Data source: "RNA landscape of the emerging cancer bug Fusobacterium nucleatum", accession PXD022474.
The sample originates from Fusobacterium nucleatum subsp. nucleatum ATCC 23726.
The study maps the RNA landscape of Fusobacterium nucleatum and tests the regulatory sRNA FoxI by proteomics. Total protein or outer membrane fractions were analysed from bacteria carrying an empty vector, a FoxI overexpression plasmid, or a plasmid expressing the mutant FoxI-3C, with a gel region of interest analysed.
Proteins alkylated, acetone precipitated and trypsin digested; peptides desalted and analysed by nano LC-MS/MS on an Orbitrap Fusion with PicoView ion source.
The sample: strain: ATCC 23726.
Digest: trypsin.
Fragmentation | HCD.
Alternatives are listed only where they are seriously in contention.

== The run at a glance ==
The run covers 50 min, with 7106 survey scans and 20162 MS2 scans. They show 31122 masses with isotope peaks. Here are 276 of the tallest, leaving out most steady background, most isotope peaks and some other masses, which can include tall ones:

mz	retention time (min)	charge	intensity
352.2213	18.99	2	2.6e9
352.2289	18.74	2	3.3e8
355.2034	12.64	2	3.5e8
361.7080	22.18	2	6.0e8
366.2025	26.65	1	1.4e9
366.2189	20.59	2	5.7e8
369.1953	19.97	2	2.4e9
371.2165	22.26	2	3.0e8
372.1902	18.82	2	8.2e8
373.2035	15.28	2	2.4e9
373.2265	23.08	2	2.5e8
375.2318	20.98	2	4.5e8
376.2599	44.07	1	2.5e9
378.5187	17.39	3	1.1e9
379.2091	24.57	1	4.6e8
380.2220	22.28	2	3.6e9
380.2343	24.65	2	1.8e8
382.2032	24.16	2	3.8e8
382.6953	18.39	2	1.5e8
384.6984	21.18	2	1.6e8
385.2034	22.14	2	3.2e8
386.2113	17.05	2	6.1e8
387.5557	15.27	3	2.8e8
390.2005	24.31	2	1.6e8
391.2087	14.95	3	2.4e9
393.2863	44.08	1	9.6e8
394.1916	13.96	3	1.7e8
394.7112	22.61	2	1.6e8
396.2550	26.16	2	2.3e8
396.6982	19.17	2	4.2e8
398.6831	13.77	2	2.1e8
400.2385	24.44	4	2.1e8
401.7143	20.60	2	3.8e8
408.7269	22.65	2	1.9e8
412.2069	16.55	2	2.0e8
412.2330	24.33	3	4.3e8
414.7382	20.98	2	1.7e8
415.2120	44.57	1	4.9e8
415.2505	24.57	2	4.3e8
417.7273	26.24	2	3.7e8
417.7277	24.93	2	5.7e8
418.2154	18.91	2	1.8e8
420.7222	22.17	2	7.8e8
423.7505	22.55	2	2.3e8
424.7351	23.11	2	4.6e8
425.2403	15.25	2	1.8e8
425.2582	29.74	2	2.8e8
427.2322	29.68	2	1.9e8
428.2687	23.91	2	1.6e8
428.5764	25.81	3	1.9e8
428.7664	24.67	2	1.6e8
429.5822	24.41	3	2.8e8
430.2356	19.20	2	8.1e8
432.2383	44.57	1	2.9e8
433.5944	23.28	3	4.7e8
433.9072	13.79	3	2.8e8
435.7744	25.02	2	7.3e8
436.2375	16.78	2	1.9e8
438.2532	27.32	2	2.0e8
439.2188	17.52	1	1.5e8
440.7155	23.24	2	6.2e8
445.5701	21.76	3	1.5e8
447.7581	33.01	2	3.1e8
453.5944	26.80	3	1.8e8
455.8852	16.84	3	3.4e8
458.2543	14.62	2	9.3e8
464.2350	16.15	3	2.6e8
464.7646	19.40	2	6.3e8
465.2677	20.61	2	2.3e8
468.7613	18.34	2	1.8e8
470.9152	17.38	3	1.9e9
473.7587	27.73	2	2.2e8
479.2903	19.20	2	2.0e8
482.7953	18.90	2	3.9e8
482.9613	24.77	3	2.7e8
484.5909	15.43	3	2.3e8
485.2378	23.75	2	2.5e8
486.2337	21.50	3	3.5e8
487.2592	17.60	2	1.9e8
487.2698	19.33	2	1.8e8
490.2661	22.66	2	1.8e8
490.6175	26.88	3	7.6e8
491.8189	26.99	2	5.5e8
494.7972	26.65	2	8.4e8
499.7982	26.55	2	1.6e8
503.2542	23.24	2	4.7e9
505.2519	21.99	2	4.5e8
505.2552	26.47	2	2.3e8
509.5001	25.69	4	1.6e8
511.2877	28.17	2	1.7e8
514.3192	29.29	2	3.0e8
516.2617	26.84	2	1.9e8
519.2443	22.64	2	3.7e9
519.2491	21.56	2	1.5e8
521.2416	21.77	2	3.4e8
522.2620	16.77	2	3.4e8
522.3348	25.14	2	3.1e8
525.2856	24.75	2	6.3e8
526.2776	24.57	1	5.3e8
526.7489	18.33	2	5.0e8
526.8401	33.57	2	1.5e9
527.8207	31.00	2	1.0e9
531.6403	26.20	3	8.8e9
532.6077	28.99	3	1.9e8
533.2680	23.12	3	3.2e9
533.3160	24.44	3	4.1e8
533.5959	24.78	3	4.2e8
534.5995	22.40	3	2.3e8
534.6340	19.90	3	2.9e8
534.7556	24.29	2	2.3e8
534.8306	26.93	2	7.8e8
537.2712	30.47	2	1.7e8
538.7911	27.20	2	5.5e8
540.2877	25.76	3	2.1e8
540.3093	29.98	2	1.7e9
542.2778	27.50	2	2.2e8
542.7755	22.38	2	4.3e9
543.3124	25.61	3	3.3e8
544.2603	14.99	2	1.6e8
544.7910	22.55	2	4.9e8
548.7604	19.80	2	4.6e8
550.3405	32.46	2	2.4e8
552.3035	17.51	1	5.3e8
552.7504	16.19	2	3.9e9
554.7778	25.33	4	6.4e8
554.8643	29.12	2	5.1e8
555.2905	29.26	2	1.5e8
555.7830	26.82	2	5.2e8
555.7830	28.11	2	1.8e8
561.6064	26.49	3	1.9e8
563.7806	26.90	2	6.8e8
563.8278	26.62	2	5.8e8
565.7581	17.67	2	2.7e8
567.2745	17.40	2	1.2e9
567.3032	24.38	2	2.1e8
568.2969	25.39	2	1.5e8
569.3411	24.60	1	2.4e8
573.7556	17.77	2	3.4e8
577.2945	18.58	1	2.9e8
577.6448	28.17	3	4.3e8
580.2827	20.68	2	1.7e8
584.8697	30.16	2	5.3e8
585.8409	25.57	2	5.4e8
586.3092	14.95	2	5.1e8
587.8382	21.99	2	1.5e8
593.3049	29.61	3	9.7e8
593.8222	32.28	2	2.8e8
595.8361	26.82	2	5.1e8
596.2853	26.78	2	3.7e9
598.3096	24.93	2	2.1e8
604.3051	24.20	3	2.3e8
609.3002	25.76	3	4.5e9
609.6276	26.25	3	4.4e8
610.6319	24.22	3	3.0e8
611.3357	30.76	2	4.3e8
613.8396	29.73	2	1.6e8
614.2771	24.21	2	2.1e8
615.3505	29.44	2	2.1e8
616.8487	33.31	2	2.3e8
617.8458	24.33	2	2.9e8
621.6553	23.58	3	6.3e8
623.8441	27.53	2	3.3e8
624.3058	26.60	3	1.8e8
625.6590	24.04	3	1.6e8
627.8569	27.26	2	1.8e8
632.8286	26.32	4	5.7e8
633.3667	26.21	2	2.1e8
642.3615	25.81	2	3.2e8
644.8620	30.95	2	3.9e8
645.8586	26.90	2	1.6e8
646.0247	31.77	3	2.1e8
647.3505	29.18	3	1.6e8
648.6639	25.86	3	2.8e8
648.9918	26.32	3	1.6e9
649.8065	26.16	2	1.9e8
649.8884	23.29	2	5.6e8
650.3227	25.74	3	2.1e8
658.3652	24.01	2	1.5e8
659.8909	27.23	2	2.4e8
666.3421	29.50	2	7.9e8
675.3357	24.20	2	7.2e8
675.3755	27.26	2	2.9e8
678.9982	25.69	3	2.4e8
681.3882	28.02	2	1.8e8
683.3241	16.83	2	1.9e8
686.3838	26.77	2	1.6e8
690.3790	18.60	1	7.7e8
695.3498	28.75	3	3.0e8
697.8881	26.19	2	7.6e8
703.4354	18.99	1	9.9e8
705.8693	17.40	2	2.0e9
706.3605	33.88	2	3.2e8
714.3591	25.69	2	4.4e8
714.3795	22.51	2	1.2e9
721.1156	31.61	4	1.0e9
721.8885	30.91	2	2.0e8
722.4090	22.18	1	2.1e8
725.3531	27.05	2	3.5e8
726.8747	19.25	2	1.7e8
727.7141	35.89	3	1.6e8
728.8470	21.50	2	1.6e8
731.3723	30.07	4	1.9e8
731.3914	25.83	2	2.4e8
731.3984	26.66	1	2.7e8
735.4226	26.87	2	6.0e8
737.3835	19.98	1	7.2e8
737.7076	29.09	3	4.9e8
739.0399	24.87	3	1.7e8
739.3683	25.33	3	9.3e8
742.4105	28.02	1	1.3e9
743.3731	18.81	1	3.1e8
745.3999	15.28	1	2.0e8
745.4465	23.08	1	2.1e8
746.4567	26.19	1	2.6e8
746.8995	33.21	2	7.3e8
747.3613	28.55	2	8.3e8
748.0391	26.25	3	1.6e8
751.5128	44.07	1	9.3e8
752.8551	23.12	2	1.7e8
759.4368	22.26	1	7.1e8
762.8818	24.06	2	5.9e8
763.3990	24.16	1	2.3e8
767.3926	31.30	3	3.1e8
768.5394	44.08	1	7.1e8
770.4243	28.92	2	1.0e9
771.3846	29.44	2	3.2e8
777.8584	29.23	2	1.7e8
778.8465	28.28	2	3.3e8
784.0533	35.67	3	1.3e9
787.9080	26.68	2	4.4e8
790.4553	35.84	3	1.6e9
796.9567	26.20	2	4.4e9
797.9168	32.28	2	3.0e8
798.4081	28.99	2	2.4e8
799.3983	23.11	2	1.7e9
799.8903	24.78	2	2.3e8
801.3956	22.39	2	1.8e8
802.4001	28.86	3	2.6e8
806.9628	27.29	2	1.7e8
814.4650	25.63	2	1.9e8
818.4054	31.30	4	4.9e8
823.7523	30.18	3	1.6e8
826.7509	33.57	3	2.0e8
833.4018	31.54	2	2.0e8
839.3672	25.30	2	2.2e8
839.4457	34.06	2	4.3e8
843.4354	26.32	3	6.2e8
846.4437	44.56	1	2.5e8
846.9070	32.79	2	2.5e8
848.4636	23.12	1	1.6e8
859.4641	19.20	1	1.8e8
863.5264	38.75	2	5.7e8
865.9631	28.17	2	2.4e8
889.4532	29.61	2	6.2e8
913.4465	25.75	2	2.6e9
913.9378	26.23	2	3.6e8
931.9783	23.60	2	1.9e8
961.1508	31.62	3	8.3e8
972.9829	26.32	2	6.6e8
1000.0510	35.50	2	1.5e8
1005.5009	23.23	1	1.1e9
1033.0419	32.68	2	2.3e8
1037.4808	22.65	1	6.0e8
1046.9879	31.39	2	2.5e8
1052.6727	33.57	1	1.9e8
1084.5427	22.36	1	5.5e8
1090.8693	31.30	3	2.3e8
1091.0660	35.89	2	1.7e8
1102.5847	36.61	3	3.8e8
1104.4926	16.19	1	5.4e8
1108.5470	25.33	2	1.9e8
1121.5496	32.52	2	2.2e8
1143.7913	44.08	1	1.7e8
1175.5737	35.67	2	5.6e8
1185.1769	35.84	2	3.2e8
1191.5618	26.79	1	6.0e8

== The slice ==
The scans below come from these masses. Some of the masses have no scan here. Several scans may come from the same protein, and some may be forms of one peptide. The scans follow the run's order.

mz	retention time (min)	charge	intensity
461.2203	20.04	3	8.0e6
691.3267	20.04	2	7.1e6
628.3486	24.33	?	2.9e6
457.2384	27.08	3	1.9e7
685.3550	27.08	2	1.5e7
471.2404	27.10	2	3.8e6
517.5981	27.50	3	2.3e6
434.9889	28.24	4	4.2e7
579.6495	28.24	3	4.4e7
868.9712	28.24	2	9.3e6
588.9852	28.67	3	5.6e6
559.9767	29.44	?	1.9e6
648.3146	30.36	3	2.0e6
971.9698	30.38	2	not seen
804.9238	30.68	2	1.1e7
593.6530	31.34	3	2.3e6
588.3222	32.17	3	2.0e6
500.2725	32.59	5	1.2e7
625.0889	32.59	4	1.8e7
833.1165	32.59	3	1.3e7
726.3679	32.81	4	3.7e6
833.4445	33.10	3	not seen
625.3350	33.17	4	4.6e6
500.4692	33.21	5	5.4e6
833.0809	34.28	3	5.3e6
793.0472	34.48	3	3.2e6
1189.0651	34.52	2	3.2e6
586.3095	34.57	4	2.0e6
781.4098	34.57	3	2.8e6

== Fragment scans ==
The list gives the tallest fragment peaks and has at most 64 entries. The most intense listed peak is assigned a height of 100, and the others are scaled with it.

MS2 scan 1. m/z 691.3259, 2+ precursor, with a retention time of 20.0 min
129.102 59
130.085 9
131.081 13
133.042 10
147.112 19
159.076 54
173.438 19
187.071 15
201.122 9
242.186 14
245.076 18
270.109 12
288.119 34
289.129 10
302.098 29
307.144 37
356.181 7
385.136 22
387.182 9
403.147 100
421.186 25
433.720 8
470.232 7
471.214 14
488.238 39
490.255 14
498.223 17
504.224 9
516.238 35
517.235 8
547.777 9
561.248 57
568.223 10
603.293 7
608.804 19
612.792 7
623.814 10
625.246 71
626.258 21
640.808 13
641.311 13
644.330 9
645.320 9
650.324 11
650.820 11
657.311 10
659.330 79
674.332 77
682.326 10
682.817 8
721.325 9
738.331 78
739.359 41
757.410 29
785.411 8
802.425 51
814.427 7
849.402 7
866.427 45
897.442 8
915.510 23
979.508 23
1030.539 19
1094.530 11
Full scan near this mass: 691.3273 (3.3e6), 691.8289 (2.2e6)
Best candidate: TGEDLKLGM[Oxidation]NC[Carbamidomethyl]K 0.99
From: DNA polymerase III, beta subunit (dnaN, D5RAM5)
Peaks accounted for: y1-H2O (129.102); y1-NH3 (130.085); a2 (131.081); immonium C(cam) (133.042); y1 (147.112); b2 (159.076); internal GE (187.071); internal LK (242.186); internal ED (245.076); b3-H2O (270.109); b3 (288.119); internal GED (302.098); y2 (307.144); b4-H2O (385.136); b4 (403.147); y3 (421.186); y7^2 (433.720); a5 (488.238); y8^2 (490.255); b5-H2O (498.223); y4-CH4SO (504.224); b5 (516.238); y9^2 (547.777); y5-CH4SO (561.248); y4 (568.223); y10-H2O^2 (603.293); y11-CH4SO^2 (608.804); y5 (625.246); y11^2 (640.808); y11^2 M+1 (641.311); b6 (644.330); parent-CH4SO^2 (659.330); y6-CH4SO (674.332); parent-H2O^2 (682.326); parent-NH3^2 (682.817); y6 (738.331); b7 (757.410); y7-CH4SO (802.425); b8 (814.427); y7-NH3 (849.402); y7 (866.427); y8-CH4SO (915.510); y8 (979.508); y9-CH4SO (1030.539); y9 (1094.530)

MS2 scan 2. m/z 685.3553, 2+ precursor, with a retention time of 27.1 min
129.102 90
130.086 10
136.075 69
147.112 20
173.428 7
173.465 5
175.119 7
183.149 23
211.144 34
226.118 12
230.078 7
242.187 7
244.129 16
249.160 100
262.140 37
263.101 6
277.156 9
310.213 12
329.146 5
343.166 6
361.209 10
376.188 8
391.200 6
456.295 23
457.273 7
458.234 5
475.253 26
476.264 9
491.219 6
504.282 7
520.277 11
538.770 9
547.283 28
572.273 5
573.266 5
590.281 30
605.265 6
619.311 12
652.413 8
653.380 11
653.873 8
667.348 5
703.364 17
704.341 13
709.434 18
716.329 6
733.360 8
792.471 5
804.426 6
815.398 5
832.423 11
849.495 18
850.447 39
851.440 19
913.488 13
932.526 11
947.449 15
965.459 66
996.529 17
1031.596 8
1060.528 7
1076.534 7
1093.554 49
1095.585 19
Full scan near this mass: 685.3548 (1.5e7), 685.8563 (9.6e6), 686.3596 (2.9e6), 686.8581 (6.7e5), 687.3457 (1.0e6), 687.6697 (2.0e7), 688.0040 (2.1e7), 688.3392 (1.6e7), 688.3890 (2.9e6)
Best candidate: YIKDFIDNVDK 0.99
From: DNA polymerase III, beta subunit (dnaN, D5RAM5)
Peaks accounted for: y1-H2O (129.102); y1-NH3 (130.086); immonium Y (136.075); y1 (147.112); internal DN (230.078); internal IK (242.187); y2-H2O (244.129); a2 (249.160); y2 (262.140); internal DF (263.101); b2 (277.156); internal DNV (329.146); y3 (361.209); internal DFI (376.188); internal KDF (391.200); y4 (475.253); internal IKDF (504.282); b4 (520.277); y9-NH3^2 (538.770); y9^2 (547.283); y5-H2O (572.273); y5 (590.281); b5 (667.348); y6 (703.364); y7-H2O (832.423); y8-H2O (947.449); y8 (965.459); y9-NH3 (1076.534); y9 (1093.554)

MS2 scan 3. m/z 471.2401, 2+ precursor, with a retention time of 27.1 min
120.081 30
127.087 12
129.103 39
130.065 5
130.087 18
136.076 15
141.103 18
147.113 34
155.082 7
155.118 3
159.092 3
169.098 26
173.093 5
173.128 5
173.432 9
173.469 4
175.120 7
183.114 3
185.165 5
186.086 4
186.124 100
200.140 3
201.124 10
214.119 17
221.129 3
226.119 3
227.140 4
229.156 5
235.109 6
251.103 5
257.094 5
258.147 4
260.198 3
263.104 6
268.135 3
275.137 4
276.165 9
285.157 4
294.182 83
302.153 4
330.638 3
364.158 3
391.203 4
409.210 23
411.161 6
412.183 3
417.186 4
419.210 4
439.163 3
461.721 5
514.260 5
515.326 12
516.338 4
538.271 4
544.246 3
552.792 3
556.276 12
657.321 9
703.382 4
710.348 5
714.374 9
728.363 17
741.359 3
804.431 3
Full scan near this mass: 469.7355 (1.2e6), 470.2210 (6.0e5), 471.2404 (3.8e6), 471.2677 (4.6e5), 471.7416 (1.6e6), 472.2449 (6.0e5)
Best candidate: NVATFN[Deamidated]FK 0.99
From: DNA polymerase III, beta subunit (dnaN, D5RAM5)
Peaks accounted for: immonium F (120.081); y1-H2O (129.103); y1-NH3 (130.087); y1 (147.113); internal AT-H2O (155.082); internal AT (173.093); a2 (186.124); b2 (214.119); internal FN[Deamidated]-CO (235.109); internal FN[Deamidated] (263.104); b3 (285.157); y2 (294.182); y3 (409.210); y4-H2O (538.271); y4 (556.276); y5 (657.321); y6-H2O (710.348); y6 (728.363)

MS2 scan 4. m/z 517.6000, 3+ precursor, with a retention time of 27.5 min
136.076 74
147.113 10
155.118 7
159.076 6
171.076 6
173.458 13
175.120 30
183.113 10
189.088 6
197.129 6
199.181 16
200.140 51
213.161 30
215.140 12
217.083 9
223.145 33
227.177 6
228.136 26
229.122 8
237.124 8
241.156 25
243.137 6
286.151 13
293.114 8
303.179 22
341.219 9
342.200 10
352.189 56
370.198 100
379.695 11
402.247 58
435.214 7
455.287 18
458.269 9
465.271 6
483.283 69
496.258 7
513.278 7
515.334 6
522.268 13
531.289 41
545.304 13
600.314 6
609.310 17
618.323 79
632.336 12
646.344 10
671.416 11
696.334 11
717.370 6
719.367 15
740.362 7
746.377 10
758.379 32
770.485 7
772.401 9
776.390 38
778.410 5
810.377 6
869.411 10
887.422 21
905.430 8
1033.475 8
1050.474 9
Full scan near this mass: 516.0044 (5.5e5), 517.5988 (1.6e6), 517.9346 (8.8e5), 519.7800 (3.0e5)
Best candidate: NIIIDATNSSSM[Oxidation]LR 0.90
From: DNA polymerase III, beta subunit (dnaN, D5RAM5)
Peaks accounted for: y1 (175.120); a2 (200.140); b2 (228.136); b3 (341.219); y4 (522.268); y5-CH4SO (545.304); y5 (609.310); y6-CH4SO (632.336); y6 (696.334); y7-CH4SO (746.377); y7 (810.377)

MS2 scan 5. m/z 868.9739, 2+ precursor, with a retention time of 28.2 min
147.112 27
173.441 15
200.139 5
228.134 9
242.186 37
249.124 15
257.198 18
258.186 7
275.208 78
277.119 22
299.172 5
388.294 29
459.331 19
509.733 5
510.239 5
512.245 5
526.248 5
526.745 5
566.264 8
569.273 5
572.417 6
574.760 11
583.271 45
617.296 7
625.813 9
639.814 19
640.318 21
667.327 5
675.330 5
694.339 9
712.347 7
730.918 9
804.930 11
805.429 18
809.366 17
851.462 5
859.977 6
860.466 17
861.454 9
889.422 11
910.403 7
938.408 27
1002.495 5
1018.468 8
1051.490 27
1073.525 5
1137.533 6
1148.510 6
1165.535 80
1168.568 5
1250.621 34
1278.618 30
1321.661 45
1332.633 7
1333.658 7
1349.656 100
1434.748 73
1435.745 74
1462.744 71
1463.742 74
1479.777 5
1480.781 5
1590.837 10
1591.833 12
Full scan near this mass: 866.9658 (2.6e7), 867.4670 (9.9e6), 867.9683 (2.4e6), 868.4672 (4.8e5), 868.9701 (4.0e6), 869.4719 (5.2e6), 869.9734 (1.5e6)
Best candidate: FEFNRDELNLALKK 0.99
From: DNA polymerase III, beta subunit (dnaN, D5RAM5)
Peaks accounted for: y1 (147.112); internal LN-CO (200.139); internal LN (228.134); internal LK (242.186); a2 (249.124); y2-H2O (257.198); y2 (275.208); b2 (277.119); internal NLA (299.172); y3 (388.294); y4 (459.331); b8^2 (526.248); b8^2 M+1 (526.745); y5 (572.417); b9-NH3^2 (574.760); b9^2 (583.271); b10^2 (639.814); b10^2 M+1 (640.318); b11^2 (675.330); b5 (694.339); y12^2 (730.918); b6 (809.366); parent-H2O^2 (859.977); parent-NH3^2 (860.466); b7 (938.408); b8 (1051.490); a9 (1137.533); b9-NH3 (1148.510); b9 (1165.535); a10 (1250.621); b10 (1278.618); a11 (1321.661); b11-NH3 (1332.633); b11 (1349.656); a12 (1434.748); a12 M+1 (1435.745); b12 (1462.744); b12 M+1 (1463.742); b13 (1590.837); b13 M+1 (1591.833)

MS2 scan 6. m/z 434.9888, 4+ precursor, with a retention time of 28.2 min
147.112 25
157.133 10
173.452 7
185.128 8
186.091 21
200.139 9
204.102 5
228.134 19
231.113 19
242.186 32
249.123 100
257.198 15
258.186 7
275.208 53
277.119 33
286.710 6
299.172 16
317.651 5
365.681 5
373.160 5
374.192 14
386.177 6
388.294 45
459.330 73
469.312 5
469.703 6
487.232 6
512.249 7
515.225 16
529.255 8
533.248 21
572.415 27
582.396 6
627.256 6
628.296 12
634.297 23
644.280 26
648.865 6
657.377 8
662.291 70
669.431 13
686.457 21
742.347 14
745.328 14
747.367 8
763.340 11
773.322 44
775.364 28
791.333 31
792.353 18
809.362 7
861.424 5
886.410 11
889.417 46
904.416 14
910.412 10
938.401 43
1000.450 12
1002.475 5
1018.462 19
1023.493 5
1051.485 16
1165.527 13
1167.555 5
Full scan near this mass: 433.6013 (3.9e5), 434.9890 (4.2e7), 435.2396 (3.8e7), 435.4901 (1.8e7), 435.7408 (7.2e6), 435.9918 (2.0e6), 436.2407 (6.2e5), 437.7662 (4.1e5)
Same neutral mass as scan 5, in a different charge state and at about the same time. Recurring here: that scan's b7, b8, b9, y1, y2, y3, y4 and y5.
Best candidate: FEFNRDELNLALKK 0.99
From: DNA polymerase III, beta subunit (dnaN, D5RAM5)
Peaks accounted for: y1 (147.112); internal LA-CO (157.133); internal LA (185.128); internal LN-CO (200.139); internal LN (228.134); internal LK (242.186); a2 (249.123); y2-H2O (257.198); y2 (275.208); b2 (277.119); y5^2 (286.710); internal NLA (299.172); internal NRD (386.177); y3 (388.294); y4 (459.330); b7^2 (469.703); internal NRDE (515.225); internal FNRD (533.248); y5 (572.415); y11-NH3^2 (648.865); y11^2 (657.377); y6-NH3 (669.431); y6 (686.457); b6 (809.362); a7 (910.412); b7 (938.401); a8 (1023.493); b8 (1051.485); b9 (1165.527)

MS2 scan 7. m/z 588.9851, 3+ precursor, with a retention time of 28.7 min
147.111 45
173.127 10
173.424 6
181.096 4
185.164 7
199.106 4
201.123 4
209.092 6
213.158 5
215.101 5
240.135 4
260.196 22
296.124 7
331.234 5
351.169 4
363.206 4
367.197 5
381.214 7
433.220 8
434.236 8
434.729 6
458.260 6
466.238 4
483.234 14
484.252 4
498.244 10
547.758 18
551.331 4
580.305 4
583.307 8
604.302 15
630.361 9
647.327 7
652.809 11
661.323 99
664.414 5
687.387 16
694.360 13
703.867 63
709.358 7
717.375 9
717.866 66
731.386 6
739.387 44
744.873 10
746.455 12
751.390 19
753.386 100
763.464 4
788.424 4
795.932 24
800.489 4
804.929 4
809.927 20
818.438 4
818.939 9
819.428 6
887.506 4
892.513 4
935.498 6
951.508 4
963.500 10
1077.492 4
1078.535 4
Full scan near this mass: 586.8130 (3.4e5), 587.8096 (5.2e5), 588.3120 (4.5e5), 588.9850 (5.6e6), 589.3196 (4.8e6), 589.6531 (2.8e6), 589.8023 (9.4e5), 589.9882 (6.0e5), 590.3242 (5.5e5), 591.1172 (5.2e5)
Best candidate: RFEFNRDELNLALK 0.99
From: DNA polymerase III, beta subunit (dnaN, D5RAM5)
Peaks accounted for: y1 (147.111); y2 (260.196); y3 (331.234); b3 (433.220); y8^2 (458.260); b7^2 (483.234); b8^2 (547.758); parent-NH3^3 (583.307); b9^2 (604.302); b10-NH3^2 (652.809); b10^2 (661.323); b11-NH3^2 (709.358); b11^2 (717.866); y12^2 (731.386); b12-NH3^2 (744.873); b12^2 (753.386); y13-H2O^2 (795.932); y7 (800.489); y13^2 (804.929); b13^2 (809.927); b8-NH3 (1077.492)

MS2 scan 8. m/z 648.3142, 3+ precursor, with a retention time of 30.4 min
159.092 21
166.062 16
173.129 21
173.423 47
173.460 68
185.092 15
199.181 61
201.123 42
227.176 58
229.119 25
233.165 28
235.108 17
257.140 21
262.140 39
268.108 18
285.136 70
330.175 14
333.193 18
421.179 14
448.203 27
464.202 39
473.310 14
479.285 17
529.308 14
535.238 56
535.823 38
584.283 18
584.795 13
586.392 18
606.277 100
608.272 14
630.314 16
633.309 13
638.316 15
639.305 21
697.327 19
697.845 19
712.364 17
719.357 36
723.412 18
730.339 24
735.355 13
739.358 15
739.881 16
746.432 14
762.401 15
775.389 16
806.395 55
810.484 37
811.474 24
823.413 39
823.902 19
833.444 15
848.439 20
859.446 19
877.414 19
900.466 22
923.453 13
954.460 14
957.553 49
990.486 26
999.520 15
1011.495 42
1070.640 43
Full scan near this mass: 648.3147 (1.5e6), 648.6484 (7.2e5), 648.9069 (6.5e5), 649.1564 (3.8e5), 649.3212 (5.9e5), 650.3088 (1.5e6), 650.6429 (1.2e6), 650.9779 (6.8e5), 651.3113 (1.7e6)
Best candidate: IFKDLDEEFSLAASDDK 0.90
From: DNA polymerase III, beta subunit (dnaN, D5RAM5)
Peaks accounted for: a2 (233.165); y2 (262.140); y4 (464.202); y5 (535.238); y6 (606.277); y7 (719.357); y8 (806.395); b8 (990.486)

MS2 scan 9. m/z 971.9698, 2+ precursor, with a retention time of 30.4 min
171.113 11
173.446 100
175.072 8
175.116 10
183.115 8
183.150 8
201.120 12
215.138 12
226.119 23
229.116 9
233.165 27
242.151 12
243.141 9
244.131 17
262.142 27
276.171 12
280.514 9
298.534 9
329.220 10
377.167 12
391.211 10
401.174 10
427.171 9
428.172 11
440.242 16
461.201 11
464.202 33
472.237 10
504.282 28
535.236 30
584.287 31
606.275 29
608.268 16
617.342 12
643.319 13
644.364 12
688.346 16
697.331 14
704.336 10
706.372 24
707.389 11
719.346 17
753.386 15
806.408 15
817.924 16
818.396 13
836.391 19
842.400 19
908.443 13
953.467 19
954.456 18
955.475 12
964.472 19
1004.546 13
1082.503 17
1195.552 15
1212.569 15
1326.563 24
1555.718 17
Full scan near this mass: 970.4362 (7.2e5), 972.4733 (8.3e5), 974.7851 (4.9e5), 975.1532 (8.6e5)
The same neutral mass as scan 8, in a different charge state and at about the same time. Shared peaks include scan 8's y2, y4, y5, y6 and y7.
Best candidate: IFKDLDEEFSLAASDDK 0.99
From: DNA polymerase III, beta subunit (dnaN, D5RAM5)
Peaks accounted for: a2 (233.165); y2-H2O (244.131); y2 (262.142); y3 (377.167); y4 (464.202); internal KDLD (472.237); b4 (504.282); y5 (535.236); y6 (606.275); y7 (719.346); y9 (953.467); y10 (1082.503); y12 (1326.563)

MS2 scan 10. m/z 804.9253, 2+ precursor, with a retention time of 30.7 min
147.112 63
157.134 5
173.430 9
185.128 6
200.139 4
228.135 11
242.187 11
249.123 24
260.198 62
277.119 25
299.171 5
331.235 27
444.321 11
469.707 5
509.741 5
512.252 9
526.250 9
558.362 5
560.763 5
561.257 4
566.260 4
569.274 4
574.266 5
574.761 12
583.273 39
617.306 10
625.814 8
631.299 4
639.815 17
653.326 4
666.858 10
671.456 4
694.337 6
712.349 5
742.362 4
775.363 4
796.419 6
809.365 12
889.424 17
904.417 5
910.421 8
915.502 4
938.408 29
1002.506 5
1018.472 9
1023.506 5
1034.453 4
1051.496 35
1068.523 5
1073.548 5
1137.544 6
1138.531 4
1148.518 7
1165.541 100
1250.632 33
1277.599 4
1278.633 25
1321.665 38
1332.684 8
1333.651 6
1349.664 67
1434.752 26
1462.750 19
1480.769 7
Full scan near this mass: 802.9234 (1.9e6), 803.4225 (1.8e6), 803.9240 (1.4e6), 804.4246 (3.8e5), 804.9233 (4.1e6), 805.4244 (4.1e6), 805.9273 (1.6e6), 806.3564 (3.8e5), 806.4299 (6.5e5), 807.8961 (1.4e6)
Relative to scan 6, this peptide measures about 128.09 Da lighter. Shared peaks include that scan's b2, b6, b7, b7^2, b8, b9 and y1. Shifted by that mass: that scan's y3 to 260.198 (y2 here), y4 to 331.235 (y3 here), y5 to 444.321 (y4 here), y6 to 558.362 (y5 here).
Best candidate: FEFNRDELNLALK 0.99
From: DNA polymerase III, beta subunit (dnaN, D5RAM5)
Peaks accounted for: y1 (147.112); internal LA-CO (157.134); internal LA (185.128); internal LN-CO (200.139); internal LN (228.135); y2-H2O (242.187); a2 (249.123); y2 (260.198); b2 (277.119); y3 (331.235); y4 (444.321); b7^2 (469.707); b8^2 (526.250); y5 (558.362); b9-H2O^2 (574.266); b9-NH3^2 (574.761); b9^2 (583.273); b10-NH3^2 (631.299); b10^2 (639.815); y6 (671.456); b5 (694.337); parent-NH3^2 (796.419); b6 (809.365); b7 (938.408); b8-NH3 (1034.453); b8 (1051.496); a9 (1137.544); b9-NH3 (1148.518); b9 (1165.541); a10 (1250.632); b10 (1278.633); a11 (1321.665); b11 (1349.664); a12 (1434.752); b12 (1462.750)

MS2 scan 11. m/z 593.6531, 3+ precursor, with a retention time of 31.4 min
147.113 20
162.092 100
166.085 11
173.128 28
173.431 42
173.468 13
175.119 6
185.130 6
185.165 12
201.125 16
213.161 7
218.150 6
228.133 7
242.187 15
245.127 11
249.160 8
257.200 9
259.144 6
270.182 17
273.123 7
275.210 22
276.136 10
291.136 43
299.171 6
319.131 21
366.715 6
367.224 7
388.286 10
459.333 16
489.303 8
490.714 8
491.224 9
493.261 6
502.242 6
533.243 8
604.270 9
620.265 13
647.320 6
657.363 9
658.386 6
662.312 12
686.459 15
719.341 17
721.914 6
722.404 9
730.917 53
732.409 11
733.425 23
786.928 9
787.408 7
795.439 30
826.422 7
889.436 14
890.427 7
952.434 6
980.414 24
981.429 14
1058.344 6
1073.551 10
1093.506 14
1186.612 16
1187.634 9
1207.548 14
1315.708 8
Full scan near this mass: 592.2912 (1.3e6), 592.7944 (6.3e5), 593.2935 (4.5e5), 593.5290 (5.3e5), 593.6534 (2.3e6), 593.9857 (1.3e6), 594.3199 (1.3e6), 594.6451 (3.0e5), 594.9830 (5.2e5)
Compared with scan 5, this peptide measures about 42.00 Da heavier. The peaks in common include scan 5's y1, y2, y3, y4 and y12^2. Moved by the same mass, divided by the ion's charge: scan 5's b2 to 319.131, b7 to 980.414, b8 to 1093.506, b9 to 1207.548, b9^2 to 604.270.
Best candidate: [Acetyl]-FEFNRDELNLALKK 0.80
From: DNA polymerase III, beta subunit (dnaN, D5RAM5), if the peptide is right
Peaks accounted for: y1 (147.113); a1 (162.092); internal LA (185.130); internal LN (228.133); internal LK (242.187); y2-H2O (257.200); y2 (275.210); a2 (291.136); internal NLA (299.171); b2 (319.131); y3 (388.286); y4 (459.333); b7^2 (490.714); b9^2 (604.270); y6 (686.459); y12-H2O^2 (721.914); y12-NH3^2 (722.404); y12^2 (730.917); y13-NH3^2 (786.928); y13^2 (795.439); b7 (980.414); b8 (1093.506); b9 (1207.548)

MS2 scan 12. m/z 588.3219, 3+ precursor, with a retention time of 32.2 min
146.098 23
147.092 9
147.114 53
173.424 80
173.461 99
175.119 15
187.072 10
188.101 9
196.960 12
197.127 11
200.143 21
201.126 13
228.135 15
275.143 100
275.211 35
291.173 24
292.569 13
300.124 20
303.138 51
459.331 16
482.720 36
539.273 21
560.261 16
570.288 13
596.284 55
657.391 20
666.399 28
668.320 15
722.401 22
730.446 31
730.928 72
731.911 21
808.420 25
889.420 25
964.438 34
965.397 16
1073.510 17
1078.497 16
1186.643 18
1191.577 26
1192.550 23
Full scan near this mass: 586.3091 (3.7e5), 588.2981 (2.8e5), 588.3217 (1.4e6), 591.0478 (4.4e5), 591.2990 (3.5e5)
Relative to scan 5, this peptide measures about 26.01 Da heavier. Shared peaks include scan 5's y1, y2, y4 and y12^2. Moved by the same mass, divided by the ion's charge: scan 5's b2 to 303.138, b7 to 964.438, b9^2 to 596.284.
Best candidate: [Delta:H(2)C(2)]-FEFNRDELNLALKK 0.75
From: DNA polymerase III, beta subunit (dnaN, D5RAM5), if the peptide is right
Peaks accounted for: a1 (146.098); y1 (147.114); a2 (275.143); y2 (275.211); b2 (303.138); y4 (459.331); b7^2 (482.720); b9^2 (596.284); y11^2 (657.391); y12-NH3^2 (722.401); y12^2 (730.928); b7 (964.438); b9 (1191.577)

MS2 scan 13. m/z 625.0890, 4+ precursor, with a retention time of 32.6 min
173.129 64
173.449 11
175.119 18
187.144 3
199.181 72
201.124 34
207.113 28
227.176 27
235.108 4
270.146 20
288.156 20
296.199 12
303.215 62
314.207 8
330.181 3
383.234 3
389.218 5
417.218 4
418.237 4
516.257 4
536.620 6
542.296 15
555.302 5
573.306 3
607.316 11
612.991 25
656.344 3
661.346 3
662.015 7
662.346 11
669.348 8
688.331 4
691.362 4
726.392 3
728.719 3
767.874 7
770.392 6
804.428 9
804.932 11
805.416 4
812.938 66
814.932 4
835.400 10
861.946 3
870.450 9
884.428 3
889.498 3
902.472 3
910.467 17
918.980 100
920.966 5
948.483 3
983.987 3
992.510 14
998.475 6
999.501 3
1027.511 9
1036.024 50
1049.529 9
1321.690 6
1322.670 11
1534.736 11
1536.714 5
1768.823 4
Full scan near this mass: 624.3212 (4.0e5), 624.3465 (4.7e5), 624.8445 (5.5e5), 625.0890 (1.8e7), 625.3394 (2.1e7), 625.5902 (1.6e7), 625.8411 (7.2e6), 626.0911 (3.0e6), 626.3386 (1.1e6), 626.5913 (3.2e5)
Best candidate: LLSLSFPDFRPLINNTNHDKR 0.99
From: DNA polymerase III, beta subunit (dnaN, D5RAM5)
Peaks accounted for: internal LS-CO (173.129); y1 (175.119); a2 (199.181); internal LS (201.124); internal SF-CO (207.113); b2 (227.176); internal SF (235.108); internal SLS-H2O (270.146); internal SLS (288.156); b3-H2O (296.199); y2 (303.215); b3 (314.207); y3 (418.237); internal PDFR (516.257); y13^3 (542.296); y4 (555.302); y15^3 (612.991); y11^2 (661.346); y16^3 (662.015); y16^3 M+1 (662.346); y5 (669.348); internal PDFRPL (726.392); y18^3 (728.719); y6 (770.392); y13-NH3^2 (804.428); y13-NH3^2 M+1 (804.932); y13^2 (812.938); y14-NH3^2 (861.946); y14^2 (870.450); y7 (884.428); y15-NH3^2 (910.467); y15^2 (918.980); y16-NH3^2 (983.987); y16^2 (992.510); y8 (998.475); y17-NH3^2 (1027.511); y17^2 (1036.024); y11 (1321.690)

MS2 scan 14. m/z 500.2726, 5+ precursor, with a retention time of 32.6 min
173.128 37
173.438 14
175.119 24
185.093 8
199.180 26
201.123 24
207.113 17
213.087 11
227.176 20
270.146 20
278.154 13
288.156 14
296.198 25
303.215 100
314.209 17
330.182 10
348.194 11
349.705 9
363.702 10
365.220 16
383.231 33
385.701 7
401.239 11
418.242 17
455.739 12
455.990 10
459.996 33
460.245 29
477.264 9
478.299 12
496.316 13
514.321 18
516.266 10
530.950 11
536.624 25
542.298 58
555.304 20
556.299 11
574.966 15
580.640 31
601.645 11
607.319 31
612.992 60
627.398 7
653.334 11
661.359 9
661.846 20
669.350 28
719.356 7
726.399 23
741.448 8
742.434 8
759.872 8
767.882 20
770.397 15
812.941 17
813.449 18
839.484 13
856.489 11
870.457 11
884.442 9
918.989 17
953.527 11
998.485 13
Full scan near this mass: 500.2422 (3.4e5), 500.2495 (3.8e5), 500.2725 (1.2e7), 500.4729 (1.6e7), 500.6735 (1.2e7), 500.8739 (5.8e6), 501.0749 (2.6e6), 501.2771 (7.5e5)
The same neutral mass as scan 13, in a different charge state and at about the same time. The peaks in common include scan 13's y7, y8, y11^2, y13^2, y13^3, y14^2, y15^2 and y15^3.
Best candidate: LLSLSFPDFRPLINNTNHDKR 0.99
From: DNA polymerase III, beta subunit (dnaN, D5RAM5)
Peaks accounted for: internal LS-CO (173.128); y1 (175.119); internal PD-CO (185.093); a2 (199.180); internal LS (201.123); internal PD (213.087); b2 (227.176); internal SLS-H2O (270.146); y4^2 (278.154); internal SLS (288.156); b3-H2O (296.198); y2 (303.215); b3 (314.209); internal LSF-H2O (330.182); internal LSF (348.194); y6^2 (385.701); y3 (418.242); b5-H2O (496.316); b5 (514.321); y13^3 (542.298); y4 (555.304); y14^3 (580.640); y15^3 (612.992); y11^2 (661.359); y5 (669.350); internal PDFRPL (726.399); y6 (770.397); y13^2 (812.941); y13^2 M+1 (813.449); y14^2 (870.457); y7 (884.442); y15^2 (918.989); y8 (998.485)

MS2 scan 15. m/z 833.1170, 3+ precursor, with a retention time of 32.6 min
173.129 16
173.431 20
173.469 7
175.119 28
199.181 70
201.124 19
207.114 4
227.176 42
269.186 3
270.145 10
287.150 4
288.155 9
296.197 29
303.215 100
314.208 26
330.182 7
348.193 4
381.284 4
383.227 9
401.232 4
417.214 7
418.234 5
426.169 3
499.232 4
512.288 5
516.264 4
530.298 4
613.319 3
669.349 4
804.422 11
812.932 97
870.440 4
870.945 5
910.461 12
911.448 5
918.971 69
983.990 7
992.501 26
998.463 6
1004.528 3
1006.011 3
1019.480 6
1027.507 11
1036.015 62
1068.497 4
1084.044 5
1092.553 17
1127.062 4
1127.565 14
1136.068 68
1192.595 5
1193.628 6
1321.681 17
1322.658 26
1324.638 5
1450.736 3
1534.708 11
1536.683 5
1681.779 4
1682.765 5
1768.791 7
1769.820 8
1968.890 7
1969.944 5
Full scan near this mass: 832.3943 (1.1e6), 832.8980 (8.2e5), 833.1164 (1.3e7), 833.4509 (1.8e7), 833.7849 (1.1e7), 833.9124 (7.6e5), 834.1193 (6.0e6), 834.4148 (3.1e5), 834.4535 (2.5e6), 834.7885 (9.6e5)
Same neutral mass as scan 13, at another charge and at about the same time. The peaks in common include scan 13's y5, y8, y11, y13^2, y14^2, y15^2, y16^2 and y17^2.
Best candidate: LLSLSFPDFRPLINNTNHDKR 0.99
From: DNA polymerase III, beta subunit (dnaN, D5RAM5)
Peaks accounted for: y1 (175.119); a2 (199.181); b2 (227.176); b3-H2O (296.197); y2 (303.215); b3 (314.208); y3 (418.234); y5 (669.349); y13-NH3^2 (804.422); y13^2 (812.932); y14^2 (870.440); y14^2 M+1 (870.945); y15-NH3^2 (910.461); y15^2 (918.971); y16-NH3^2 (983.990); y16^2 (992.501); y8 (998.463); y17-NH3^2 (1027.507); y17^2 (1036.015); y18-NH3^2 (1084.044); y18^2 (1092.553); y19-H2O^2 (1127.062); y19-NH3^2 (1127.565); y19^2 (1136.068); y20^2 (1192.595); y11 (1321.681)

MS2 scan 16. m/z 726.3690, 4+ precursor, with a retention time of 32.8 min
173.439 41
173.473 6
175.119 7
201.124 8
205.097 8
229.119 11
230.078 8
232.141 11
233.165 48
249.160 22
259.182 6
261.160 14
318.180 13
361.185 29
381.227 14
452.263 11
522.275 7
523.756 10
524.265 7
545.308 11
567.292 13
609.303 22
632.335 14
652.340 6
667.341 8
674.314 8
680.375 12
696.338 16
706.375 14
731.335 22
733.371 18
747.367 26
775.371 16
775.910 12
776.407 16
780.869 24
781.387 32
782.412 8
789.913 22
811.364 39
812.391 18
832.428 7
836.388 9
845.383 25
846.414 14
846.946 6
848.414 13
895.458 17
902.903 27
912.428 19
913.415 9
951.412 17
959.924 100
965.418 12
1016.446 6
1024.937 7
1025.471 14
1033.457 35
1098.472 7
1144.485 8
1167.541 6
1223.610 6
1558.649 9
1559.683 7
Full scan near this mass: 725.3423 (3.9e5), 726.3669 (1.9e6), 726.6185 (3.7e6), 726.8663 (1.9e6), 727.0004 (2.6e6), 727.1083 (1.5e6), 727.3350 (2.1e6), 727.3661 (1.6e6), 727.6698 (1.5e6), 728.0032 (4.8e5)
Relative to scan 4, this peptide measures about 1351.67 Da heavier. The peaks in common include scan 4's y1, y4, y5 and y6.
Best candidate: YIKDFIDNVDKNIIIDATN[Deamidated]SSSM[Oxidation]LR 0.90
From: DNA polymerase III, beta subunit (dnaN, D5RAM5)
Peaks accounted for: y1 (175.119); a2 (249.160); y4 (522.275); y5-CH4SO (545.308); y5 (609.303); y6-CH4SO (632.335); b5 (667.341); y6 (696.338); b12^2 (733.371); y7-CH4SO (747.367); b13^2 (789.913); y7 (811.364); y8-CH4SO (848.414); b7 (895.458); y10 (1098.472)

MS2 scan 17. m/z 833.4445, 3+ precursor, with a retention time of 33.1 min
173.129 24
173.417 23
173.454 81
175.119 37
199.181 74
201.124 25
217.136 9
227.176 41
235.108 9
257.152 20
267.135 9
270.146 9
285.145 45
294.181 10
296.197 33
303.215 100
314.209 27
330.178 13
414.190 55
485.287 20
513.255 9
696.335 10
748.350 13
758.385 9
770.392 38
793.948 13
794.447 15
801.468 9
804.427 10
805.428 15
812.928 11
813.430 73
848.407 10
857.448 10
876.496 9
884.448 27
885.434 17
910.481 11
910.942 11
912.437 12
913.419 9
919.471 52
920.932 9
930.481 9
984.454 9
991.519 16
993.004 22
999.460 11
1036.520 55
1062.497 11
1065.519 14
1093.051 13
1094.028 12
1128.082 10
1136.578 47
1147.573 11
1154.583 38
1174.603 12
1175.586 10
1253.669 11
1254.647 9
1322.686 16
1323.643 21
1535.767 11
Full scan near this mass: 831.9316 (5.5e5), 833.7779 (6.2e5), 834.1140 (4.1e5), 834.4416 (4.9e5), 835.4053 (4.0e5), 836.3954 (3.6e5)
Compared with scan 15, this peptide measures about 0.98 Da heavier. Shared peaks include scan 15's b2, b3, y1 and y2. Moved by the same mass, divided by the ion's charge: scan 15's y8 to 999.460, y11 to 1322.686, y13^2 to 813.430, y15^2 to 919.471, y16^2 to 993.004.
Best candidate: LLSLSFPDFRPLINN[Deamidated]TNHDKR 0.85; else LLSLSFPDFRPLIN[Deamidated]NTNHDKR 0.15
From: DNA polymerase III, beta subunit (dnaN, D5RAM5)
Peaks accounted for, taking the likeliest candidate: internal LS-CO (173.129); y1 (175.119); a2 (199.181); internal LS (201.124); b2 (227.176); internal SF (235.108); b3-H2O (296.197); y2 (303.215); b3 (314.209); y6 (770.392); y13-H2O^2 (804.427); y13^2 (813.430); y15^2 (919.471); y16^2 (993.004); y8 (999.460); y17^2 (1036.520); y18^2 (1093.051); y19^2 (1136.578); y11 (1322.686)

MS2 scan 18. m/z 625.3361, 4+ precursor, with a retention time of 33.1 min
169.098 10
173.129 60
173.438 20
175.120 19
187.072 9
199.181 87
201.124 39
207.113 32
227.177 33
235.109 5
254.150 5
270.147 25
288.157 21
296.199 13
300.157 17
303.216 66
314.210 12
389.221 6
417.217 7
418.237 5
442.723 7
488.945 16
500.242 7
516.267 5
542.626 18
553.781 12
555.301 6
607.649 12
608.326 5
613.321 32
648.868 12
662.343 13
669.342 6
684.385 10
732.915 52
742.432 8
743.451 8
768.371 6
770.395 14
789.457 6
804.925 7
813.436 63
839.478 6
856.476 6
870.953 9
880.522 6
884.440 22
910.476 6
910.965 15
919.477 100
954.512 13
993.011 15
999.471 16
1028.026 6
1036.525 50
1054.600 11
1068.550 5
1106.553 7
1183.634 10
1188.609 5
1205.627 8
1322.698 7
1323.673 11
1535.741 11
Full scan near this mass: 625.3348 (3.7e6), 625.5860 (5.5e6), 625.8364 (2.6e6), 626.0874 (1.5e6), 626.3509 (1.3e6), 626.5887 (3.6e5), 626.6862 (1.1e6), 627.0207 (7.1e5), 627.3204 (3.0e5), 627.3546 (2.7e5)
The same neutral mass as scan 17, in a different charge state and at about the same time. A modification may sit on another residue here, which would move the fragments between the two sites. Shared peaks include scan 17's y2, y6, y8, y11, y13^2, y15^2, y16^2 and y17^2.
Best candidate: LLSLSFPDFRPLIN[Deamidated]NTNHDKR 0.98
From: DNA polymerase III, beta subunit (dnaN, D5RAM5)
Peaks accounted for: internal LS-CO (173.129); y1 (175.120); a2 (199.181); internal LS (201.124); internal SF-CO (207.113); b2 (227.177); internal SF (235.109); internal SLS-H2O (270.147); internal SLS (288.157); b3-H2O (296.199); y2 (303.216); b3 (314.210); y7^2 (442.723); y8^2 (500.242); y13^3 (542.626); y4 (555.301); y10^2 (613.321); y16^3 (662.343); y5 (669.342); y6 (770.395); y13-NH3^2 (804.925); y13^2 (813.436); y14^2 (870.953); y7 (884.440); y15-H2O^2 (910.476); y15-NH3^2 (910.965); y15^2 (919.477); y16^2 (993.011); y8 (999.471); y17^2 (1036.525); y11 (1322.698)

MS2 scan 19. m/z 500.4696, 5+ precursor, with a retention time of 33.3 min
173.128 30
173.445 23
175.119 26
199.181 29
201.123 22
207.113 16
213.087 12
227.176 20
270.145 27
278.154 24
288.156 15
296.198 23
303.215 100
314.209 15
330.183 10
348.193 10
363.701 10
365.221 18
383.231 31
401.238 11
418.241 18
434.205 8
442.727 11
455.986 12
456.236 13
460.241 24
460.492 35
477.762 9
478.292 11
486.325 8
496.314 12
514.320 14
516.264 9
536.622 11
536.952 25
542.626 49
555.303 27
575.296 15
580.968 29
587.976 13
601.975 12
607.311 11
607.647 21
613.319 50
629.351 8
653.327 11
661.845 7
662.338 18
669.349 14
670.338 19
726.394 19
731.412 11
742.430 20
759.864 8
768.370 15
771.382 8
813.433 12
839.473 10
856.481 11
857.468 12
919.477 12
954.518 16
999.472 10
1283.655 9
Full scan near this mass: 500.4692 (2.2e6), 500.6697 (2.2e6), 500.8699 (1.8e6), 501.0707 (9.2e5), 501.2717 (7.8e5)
The same neutral mass as scan 17, in a different charge state and at about the same time. A modification may sit on another residue here, which would move the fragments between the two sites. Recurring here: that scan's b2, b3, y1, y2, y8, y13^2 and y15^2.
Best candidate: LLSLSFPDFRPLINNTN[Deamidated]HDKR 0.50; else LLSLSFPDFRPLIN[Deamidated]NTNHDKR 0.40; else LLSLSFPDFRPLINN[Deamidated]TNHDKR 0.05
From: DNA polymerase III, beta subunit (dnaN, D5RAM5)
Peaks accounted for, taking the likeliest candidate: internal LS-CO (173.128); y1 (175.119); a2 (199.181); internal LS (201.123); internal PD (213.087); b2 (227.176); internal SLS-H2O (270.145); y4^2 (278.154); internal SLS (288.156); b3-H2O (296.198); y2 (303.215); b3 (314.209); internal LSF-H2O (330.183); internal LSF (348.193); internal LSLS (401.238); y3 (418.241); y7-H2O^2 (434.205); b5-H2O (496.314); b5 (514.320); y13^3 (542.626); y4 (555.303); y14^3 (580.968); y10^2 (613.319); y11-NH3^2 (653.327); y11^2 (661.845); y16^3 (662.338); y5 (670.338); internal PDFRPL (726.394); y6 (771.382); y13^2 (813.433); y15^2 (919.477); y8 (999.472)

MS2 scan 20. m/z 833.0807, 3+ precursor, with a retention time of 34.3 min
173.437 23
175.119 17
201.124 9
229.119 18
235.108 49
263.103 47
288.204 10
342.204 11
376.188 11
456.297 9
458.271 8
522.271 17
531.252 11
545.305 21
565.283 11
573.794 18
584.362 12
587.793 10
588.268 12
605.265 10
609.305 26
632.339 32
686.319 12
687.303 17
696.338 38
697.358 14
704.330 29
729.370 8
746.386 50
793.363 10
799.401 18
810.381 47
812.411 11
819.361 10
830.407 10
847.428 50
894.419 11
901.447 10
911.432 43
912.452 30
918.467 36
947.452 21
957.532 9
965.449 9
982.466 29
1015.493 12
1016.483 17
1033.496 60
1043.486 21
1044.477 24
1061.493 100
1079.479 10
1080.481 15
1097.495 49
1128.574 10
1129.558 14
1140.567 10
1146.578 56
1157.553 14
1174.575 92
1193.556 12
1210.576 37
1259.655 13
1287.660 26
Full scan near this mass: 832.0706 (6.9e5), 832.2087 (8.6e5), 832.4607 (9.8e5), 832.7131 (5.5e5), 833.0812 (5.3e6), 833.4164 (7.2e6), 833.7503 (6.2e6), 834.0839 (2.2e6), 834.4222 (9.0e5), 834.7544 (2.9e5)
Against scan 4, the neutral mass is about 946.44 Da heavier. The peaks in common include scan 4's y1, y4, y5, y6 and y7. Shifted by that mass: scan 4's b2 to 1174.575 (b10 here), b3 to 1287.660 (b11 here).
Best candidate: DFIDNVDKNIIIDATNSSSM[Oxidation]LR 0.99
From: DNA polymerase III, beta subunit (dnaN, D5RAM5)
Peaks accounted for: y1 (175.119); internal ID-CO (201.124); internal ID (229.119); a2 (235.108); b2 (263.103); y2 (288.204); internal IID (342.204); b3 (376.188); y4-CH4SO (458.271); y4 (522.271); b9^2 (531.252); y5-CH4SO (545.305); b10^2 (587.793); b5 (605.265); y5 (609.305); y6-CH4SO (632.339); b6-H2O (686.319); b6-NH3 (687.303); y6 (696.338); b6 (704.330); y7-CH4SO (746.386); y7-NH3 (793.363); y7 (810.381); b7 (819.361); y8-CH4SO (847.428); b16^2 (901.447); y8 (911.432); y9-CH4SO (918.467); b8 (947.452); y9-NH3 (965.449); y9 (982.466); a9 (1033.496); b9-H2O (1043.486); b9-NH3 (1044.477); b9 (1061.493); y10-H2O (1079.479); y10 (1097.495); a10 (1146.578); b10-NH3 (1157.553); b10 (1174.575); y11-NH3 (1193.556); y11 (1210.576); y12-CH4SO (1259.655); b11 (1287.660)

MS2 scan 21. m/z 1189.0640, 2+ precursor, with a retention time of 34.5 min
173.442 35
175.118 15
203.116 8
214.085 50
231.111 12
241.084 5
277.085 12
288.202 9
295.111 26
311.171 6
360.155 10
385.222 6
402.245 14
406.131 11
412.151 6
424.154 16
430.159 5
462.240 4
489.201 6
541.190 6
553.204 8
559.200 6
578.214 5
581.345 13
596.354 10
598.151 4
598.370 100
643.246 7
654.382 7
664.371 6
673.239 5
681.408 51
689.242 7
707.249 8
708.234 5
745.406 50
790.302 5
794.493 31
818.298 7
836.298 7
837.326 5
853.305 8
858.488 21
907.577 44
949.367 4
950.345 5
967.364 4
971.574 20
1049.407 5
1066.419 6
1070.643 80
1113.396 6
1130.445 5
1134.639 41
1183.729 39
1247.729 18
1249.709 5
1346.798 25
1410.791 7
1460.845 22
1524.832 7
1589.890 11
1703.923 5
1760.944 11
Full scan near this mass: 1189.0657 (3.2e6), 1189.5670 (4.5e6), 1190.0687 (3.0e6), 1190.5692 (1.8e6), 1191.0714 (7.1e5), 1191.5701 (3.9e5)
Best candidate: FM[Oxidation]EEGNENYIYLIM[Oxidation]PVNIR 0.99
From: DNA polymerase III, beta subunit (dnaN, D5RAM5)
Peaks accounted for: y1 (175.118); y2 (288.202); b2 (295.111); internal PVN (311.171); b3-CH4SO (360.155); y3-NH3 (385.222); y3 (402.245); internal M[Oxidation]EE (406.131); b3 (424.154); internal EEGN (430.159); b4-CH4SO (489.201); b4 (553.204); y5-NH3 (581.345); y5 (598.370); y6-CH4SO (681.408); y6 (745.406); y7-CH4SO (794.493); b7 (853.305); y7 (858.488); y8-CH4SO (907.577); b8 (967.364); y8 (971.574); b9-CH4SO (1066.419); y9-CH4SO (1070.643); b9-NH3 (1113.396); y9 (1134.639); y10-CH4SO (1183.729); y10 (1247.729); y11 (1410.791); y12 (1524.832); y14-CH4SO (1703.923); y15-CH4SO (1760.944)

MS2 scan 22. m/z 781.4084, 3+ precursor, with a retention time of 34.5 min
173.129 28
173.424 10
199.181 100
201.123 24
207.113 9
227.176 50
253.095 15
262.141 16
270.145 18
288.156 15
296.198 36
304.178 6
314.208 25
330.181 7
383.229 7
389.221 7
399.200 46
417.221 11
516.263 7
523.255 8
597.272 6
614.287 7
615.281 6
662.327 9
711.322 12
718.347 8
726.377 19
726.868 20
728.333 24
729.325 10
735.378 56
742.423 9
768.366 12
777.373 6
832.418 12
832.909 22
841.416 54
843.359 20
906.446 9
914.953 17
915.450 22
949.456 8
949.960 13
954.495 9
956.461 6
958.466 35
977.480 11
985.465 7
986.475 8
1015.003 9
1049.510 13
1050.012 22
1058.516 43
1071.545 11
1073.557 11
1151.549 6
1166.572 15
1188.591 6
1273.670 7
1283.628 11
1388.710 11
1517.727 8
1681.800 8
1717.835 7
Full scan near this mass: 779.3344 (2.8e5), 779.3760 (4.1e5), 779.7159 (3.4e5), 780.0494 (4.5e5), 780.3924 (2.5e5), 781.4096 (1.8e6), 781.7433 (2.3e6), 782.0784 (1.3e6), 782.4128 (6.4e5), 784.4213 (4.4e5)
Compared with scan 17, this peptide measures about 156.11 Da lighter. Recurring here: that scan's b2 and b3. Shifted by that mass, divided by the ion's charge: that scan's y6 to 614.287 (y5 here), y8 to 843.359 (y7 here), y11 to 1166.572 (y10 here), y13^2 to 735.378 (y12^2 here), y15^2 to 841.416 (y14^2 here).
Best candidate: LLSLSFPDFRPLIN[Deamidated]NTNHDK 0.75; else LLSLSFPDFRPLINN[Deamidated]TNHDK 0.15; else LLSLSFPDFRPLINNTN[Deamidated]HDK 0.05
From: DNA polymerase III, beta subunit (dnaN, D5RAM5)
Peaks accounted for, taking the likeliest candidate: internal LS-CO (173.129); a2 (199.181); internal LS (201.123); b2 (227.176); internal HD (253.095); y2 (262.141); internal SLS-H2O (270.145); internal SLS (288.156); b3-H2O (296.198); internal FR (304.178); b3 (314.208); y3 (399.200); y5-NH3 (597.272); y5 (614.287); y12-H2O^2 (726.377); y12-NH3^2 (726.868); y6 (728.333); y12^2 (735.378); y14-H2O^2 (832.418); y14-NH3^2 (832.909); y14^2 (841.416); y7 (843.359); y15-NH3^2 (906.446); y15^2 (914.953); y15^2 M+1 (915.450); y16-H2O^2 (949.456); y16-NH3^2 (949.960); y8 (956.461); y16^2 (958.466); y17^2 (1015.003); y18-H2O^2 (1049.510); y18-NH3^2 (1050.012); y18^2 (1058.516); y10 (1166.572); b11 (1273.670); y14 (1681.800)

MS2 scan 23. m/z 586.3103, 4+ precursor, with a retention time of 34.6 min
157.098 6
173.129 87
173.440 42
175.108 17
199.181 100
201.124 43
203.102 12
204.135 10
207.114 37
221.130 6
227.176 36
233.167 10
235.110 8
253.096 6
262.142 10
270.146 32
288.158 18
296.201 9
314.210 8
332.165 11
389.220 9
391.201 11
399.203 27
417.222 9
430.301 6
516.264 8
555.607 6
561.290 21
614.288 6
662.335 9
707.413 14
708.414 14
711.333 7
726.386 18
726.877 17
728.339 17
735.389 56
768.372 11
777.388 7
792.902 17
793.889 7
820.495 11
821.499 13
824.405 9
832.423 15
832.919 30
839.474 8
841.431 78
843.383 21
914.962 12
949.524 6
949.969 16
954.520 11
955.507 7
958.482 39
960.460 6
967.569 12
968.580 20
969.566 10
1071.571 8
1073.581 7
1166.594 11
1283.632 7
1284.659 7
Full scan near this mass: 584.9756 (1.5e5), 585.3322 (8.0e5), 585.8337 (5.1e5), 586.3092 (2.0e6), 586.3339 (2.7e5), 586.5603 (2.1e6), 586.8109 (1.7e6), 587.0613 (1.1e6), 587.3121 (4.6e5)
Relative to scan 17, this peptide measures about 156.10 Da lighter. The peaks in common include that scan's b2 and b3. Shifted by that mass, divided by the ion's charge: that scan's y6 to 614.288 (y5 here), y11 to 1166.594 (y10 here), y13^2 to 735.389 (y12^2 here), y15^2 to 841.431 (y14^2 here), y16^2 to 914.962 (y15^2 here).
Best candidate: LLSLSFPDFRPLIN[Deamidated]NTNHDK 0.90
From: DNA polymerase III, beta subunit (dnaN, D5RAM5)
Peaks accounted for: internal LS-CO (173.129); a2 (199.181); internal LS (201.124); internal SF-CO (207.114); b2 (227.176); internal SF (235.110); internal HD (253.096); y2 (262.142); internal SLS-H2O (270.146); internal SLS (288.158); b3-H2O (296.201); b3 (314.210); internal SFP (332.165); y3 (399.203); internal PDFR (516.264); y14^3 (561.290); y5 (614.288); y12-H2O^2 (726.386); y12-NH3^2 (726.877); y6 (728.339); y12^2 (735.389); y13^2 (792.902); y14-H2O^2 (832.423); y14-NH3^2 (832.919); y14^2 (841.431); y7 (843.383); y15^2 (914.962); y16-NH3^2 (949.969); y16^2 (958.482); y10 (1166.594)

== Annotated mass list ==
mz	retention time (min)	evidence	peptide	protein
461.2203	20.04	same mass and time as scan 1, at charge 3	TGEDLKLGM[Oxidation]NC[Carbamidomethyl]K	dnaN
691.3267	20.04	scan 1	TGEDLKLGM[Oxidation]NC[Carbamidomethyl]K	dnaN
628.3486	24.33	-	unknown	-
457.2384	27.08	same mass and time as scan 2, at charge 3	YIKDFIDNVDK	dnaN
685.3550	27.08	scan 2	YIKDFIDNVDK	dnaN
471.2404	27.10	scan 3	NVATFN[Deamidated]FK	dnaN
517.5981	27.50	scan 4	NIIIDATNSSSM[Oxidation]LR	dnaN
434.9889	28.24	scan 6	FEFNRDELNLALKK	dnaN
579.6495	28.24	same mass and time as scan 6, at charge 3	FEFNRDELNLALKK	dnaN
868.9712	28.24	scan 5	FEFNRDELNLALKK	dnaN
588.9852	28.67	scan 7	RFEFNRDELNLALK	dnaN
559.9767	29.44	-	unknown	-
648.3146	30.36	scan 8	IFKDLDEEFSLAASDDK	dnaN
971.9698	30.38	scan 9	IFKDLDEEFSLAASDDK	dnaN
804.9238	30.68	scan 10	FEFNRDELNLALK	dnaN
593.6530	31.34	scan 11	[Acetyl]-FEFNRDELNLALKK (uncertain)	dnaN, if the peptide is right
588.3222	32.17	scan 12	[Delta:H(2)C(2)]-FEFNRDELNLALKK (uncertain)	dnaN, if the peptide is right
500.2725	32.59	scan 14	LLSLSFPDFRPLINNTNHDKR	dnaN
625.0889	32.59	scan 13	LLSLSFPDFRPLINNTNHDKR	dnaN
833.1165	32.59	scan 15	LLSLSFPDFRPLINNTNHDKR	dnaN
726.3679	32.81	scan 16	YIKDFIDNVDKNIIIDATN[Deamidated]SSSM[Oxidation]LR	dnaN
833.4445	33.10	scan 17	LLSLSFPDFRPLINN[Deamidated]TNHDKR (site uncertain)	dnaN
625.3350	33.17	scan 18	LLSLSFPDFRPLIN[Deamidated]NTNHDKR	dnaN
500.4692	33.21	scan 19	LLSLSFPDFRPLINNTN[Deamidated]HDKR (site uncertain)	dnaN
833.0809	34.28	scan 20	DFIDNVDKNIIIDATNSSSM[Oxidation]LR	dnaN
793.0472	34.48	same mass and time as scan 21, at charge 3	FM[Oxidation]EEGNENYIYLIM[Oxidation]PVNIR	dnaN
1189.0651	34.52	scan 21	FM[Oxidation]EEGNENYIYLIM[Oxidation]PVNIR	dnaN
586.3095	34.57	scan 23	LLSLSFPDFRPLIN[Deamidated]NTNHDK	dnaN
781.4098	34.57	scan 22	LLSLSFPDFRPLIN[Deamidated]NTNHDK (site uncertain)	dnaN

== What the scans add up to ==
- Scans 1, 2, 3, 4, 5, 6, 7, 8, 9, 10, 13, 14, 15, 16, 17, 18, 19, 20, 21, 22 and 23: 13 peptides of DNA polymerase III, beta subunit (dnaN, D5RAM5). These scans cover residues 200-216, 230-264, 277-284 and 308-363 of its 364 residues. Scans 11 and 12 may belong here too.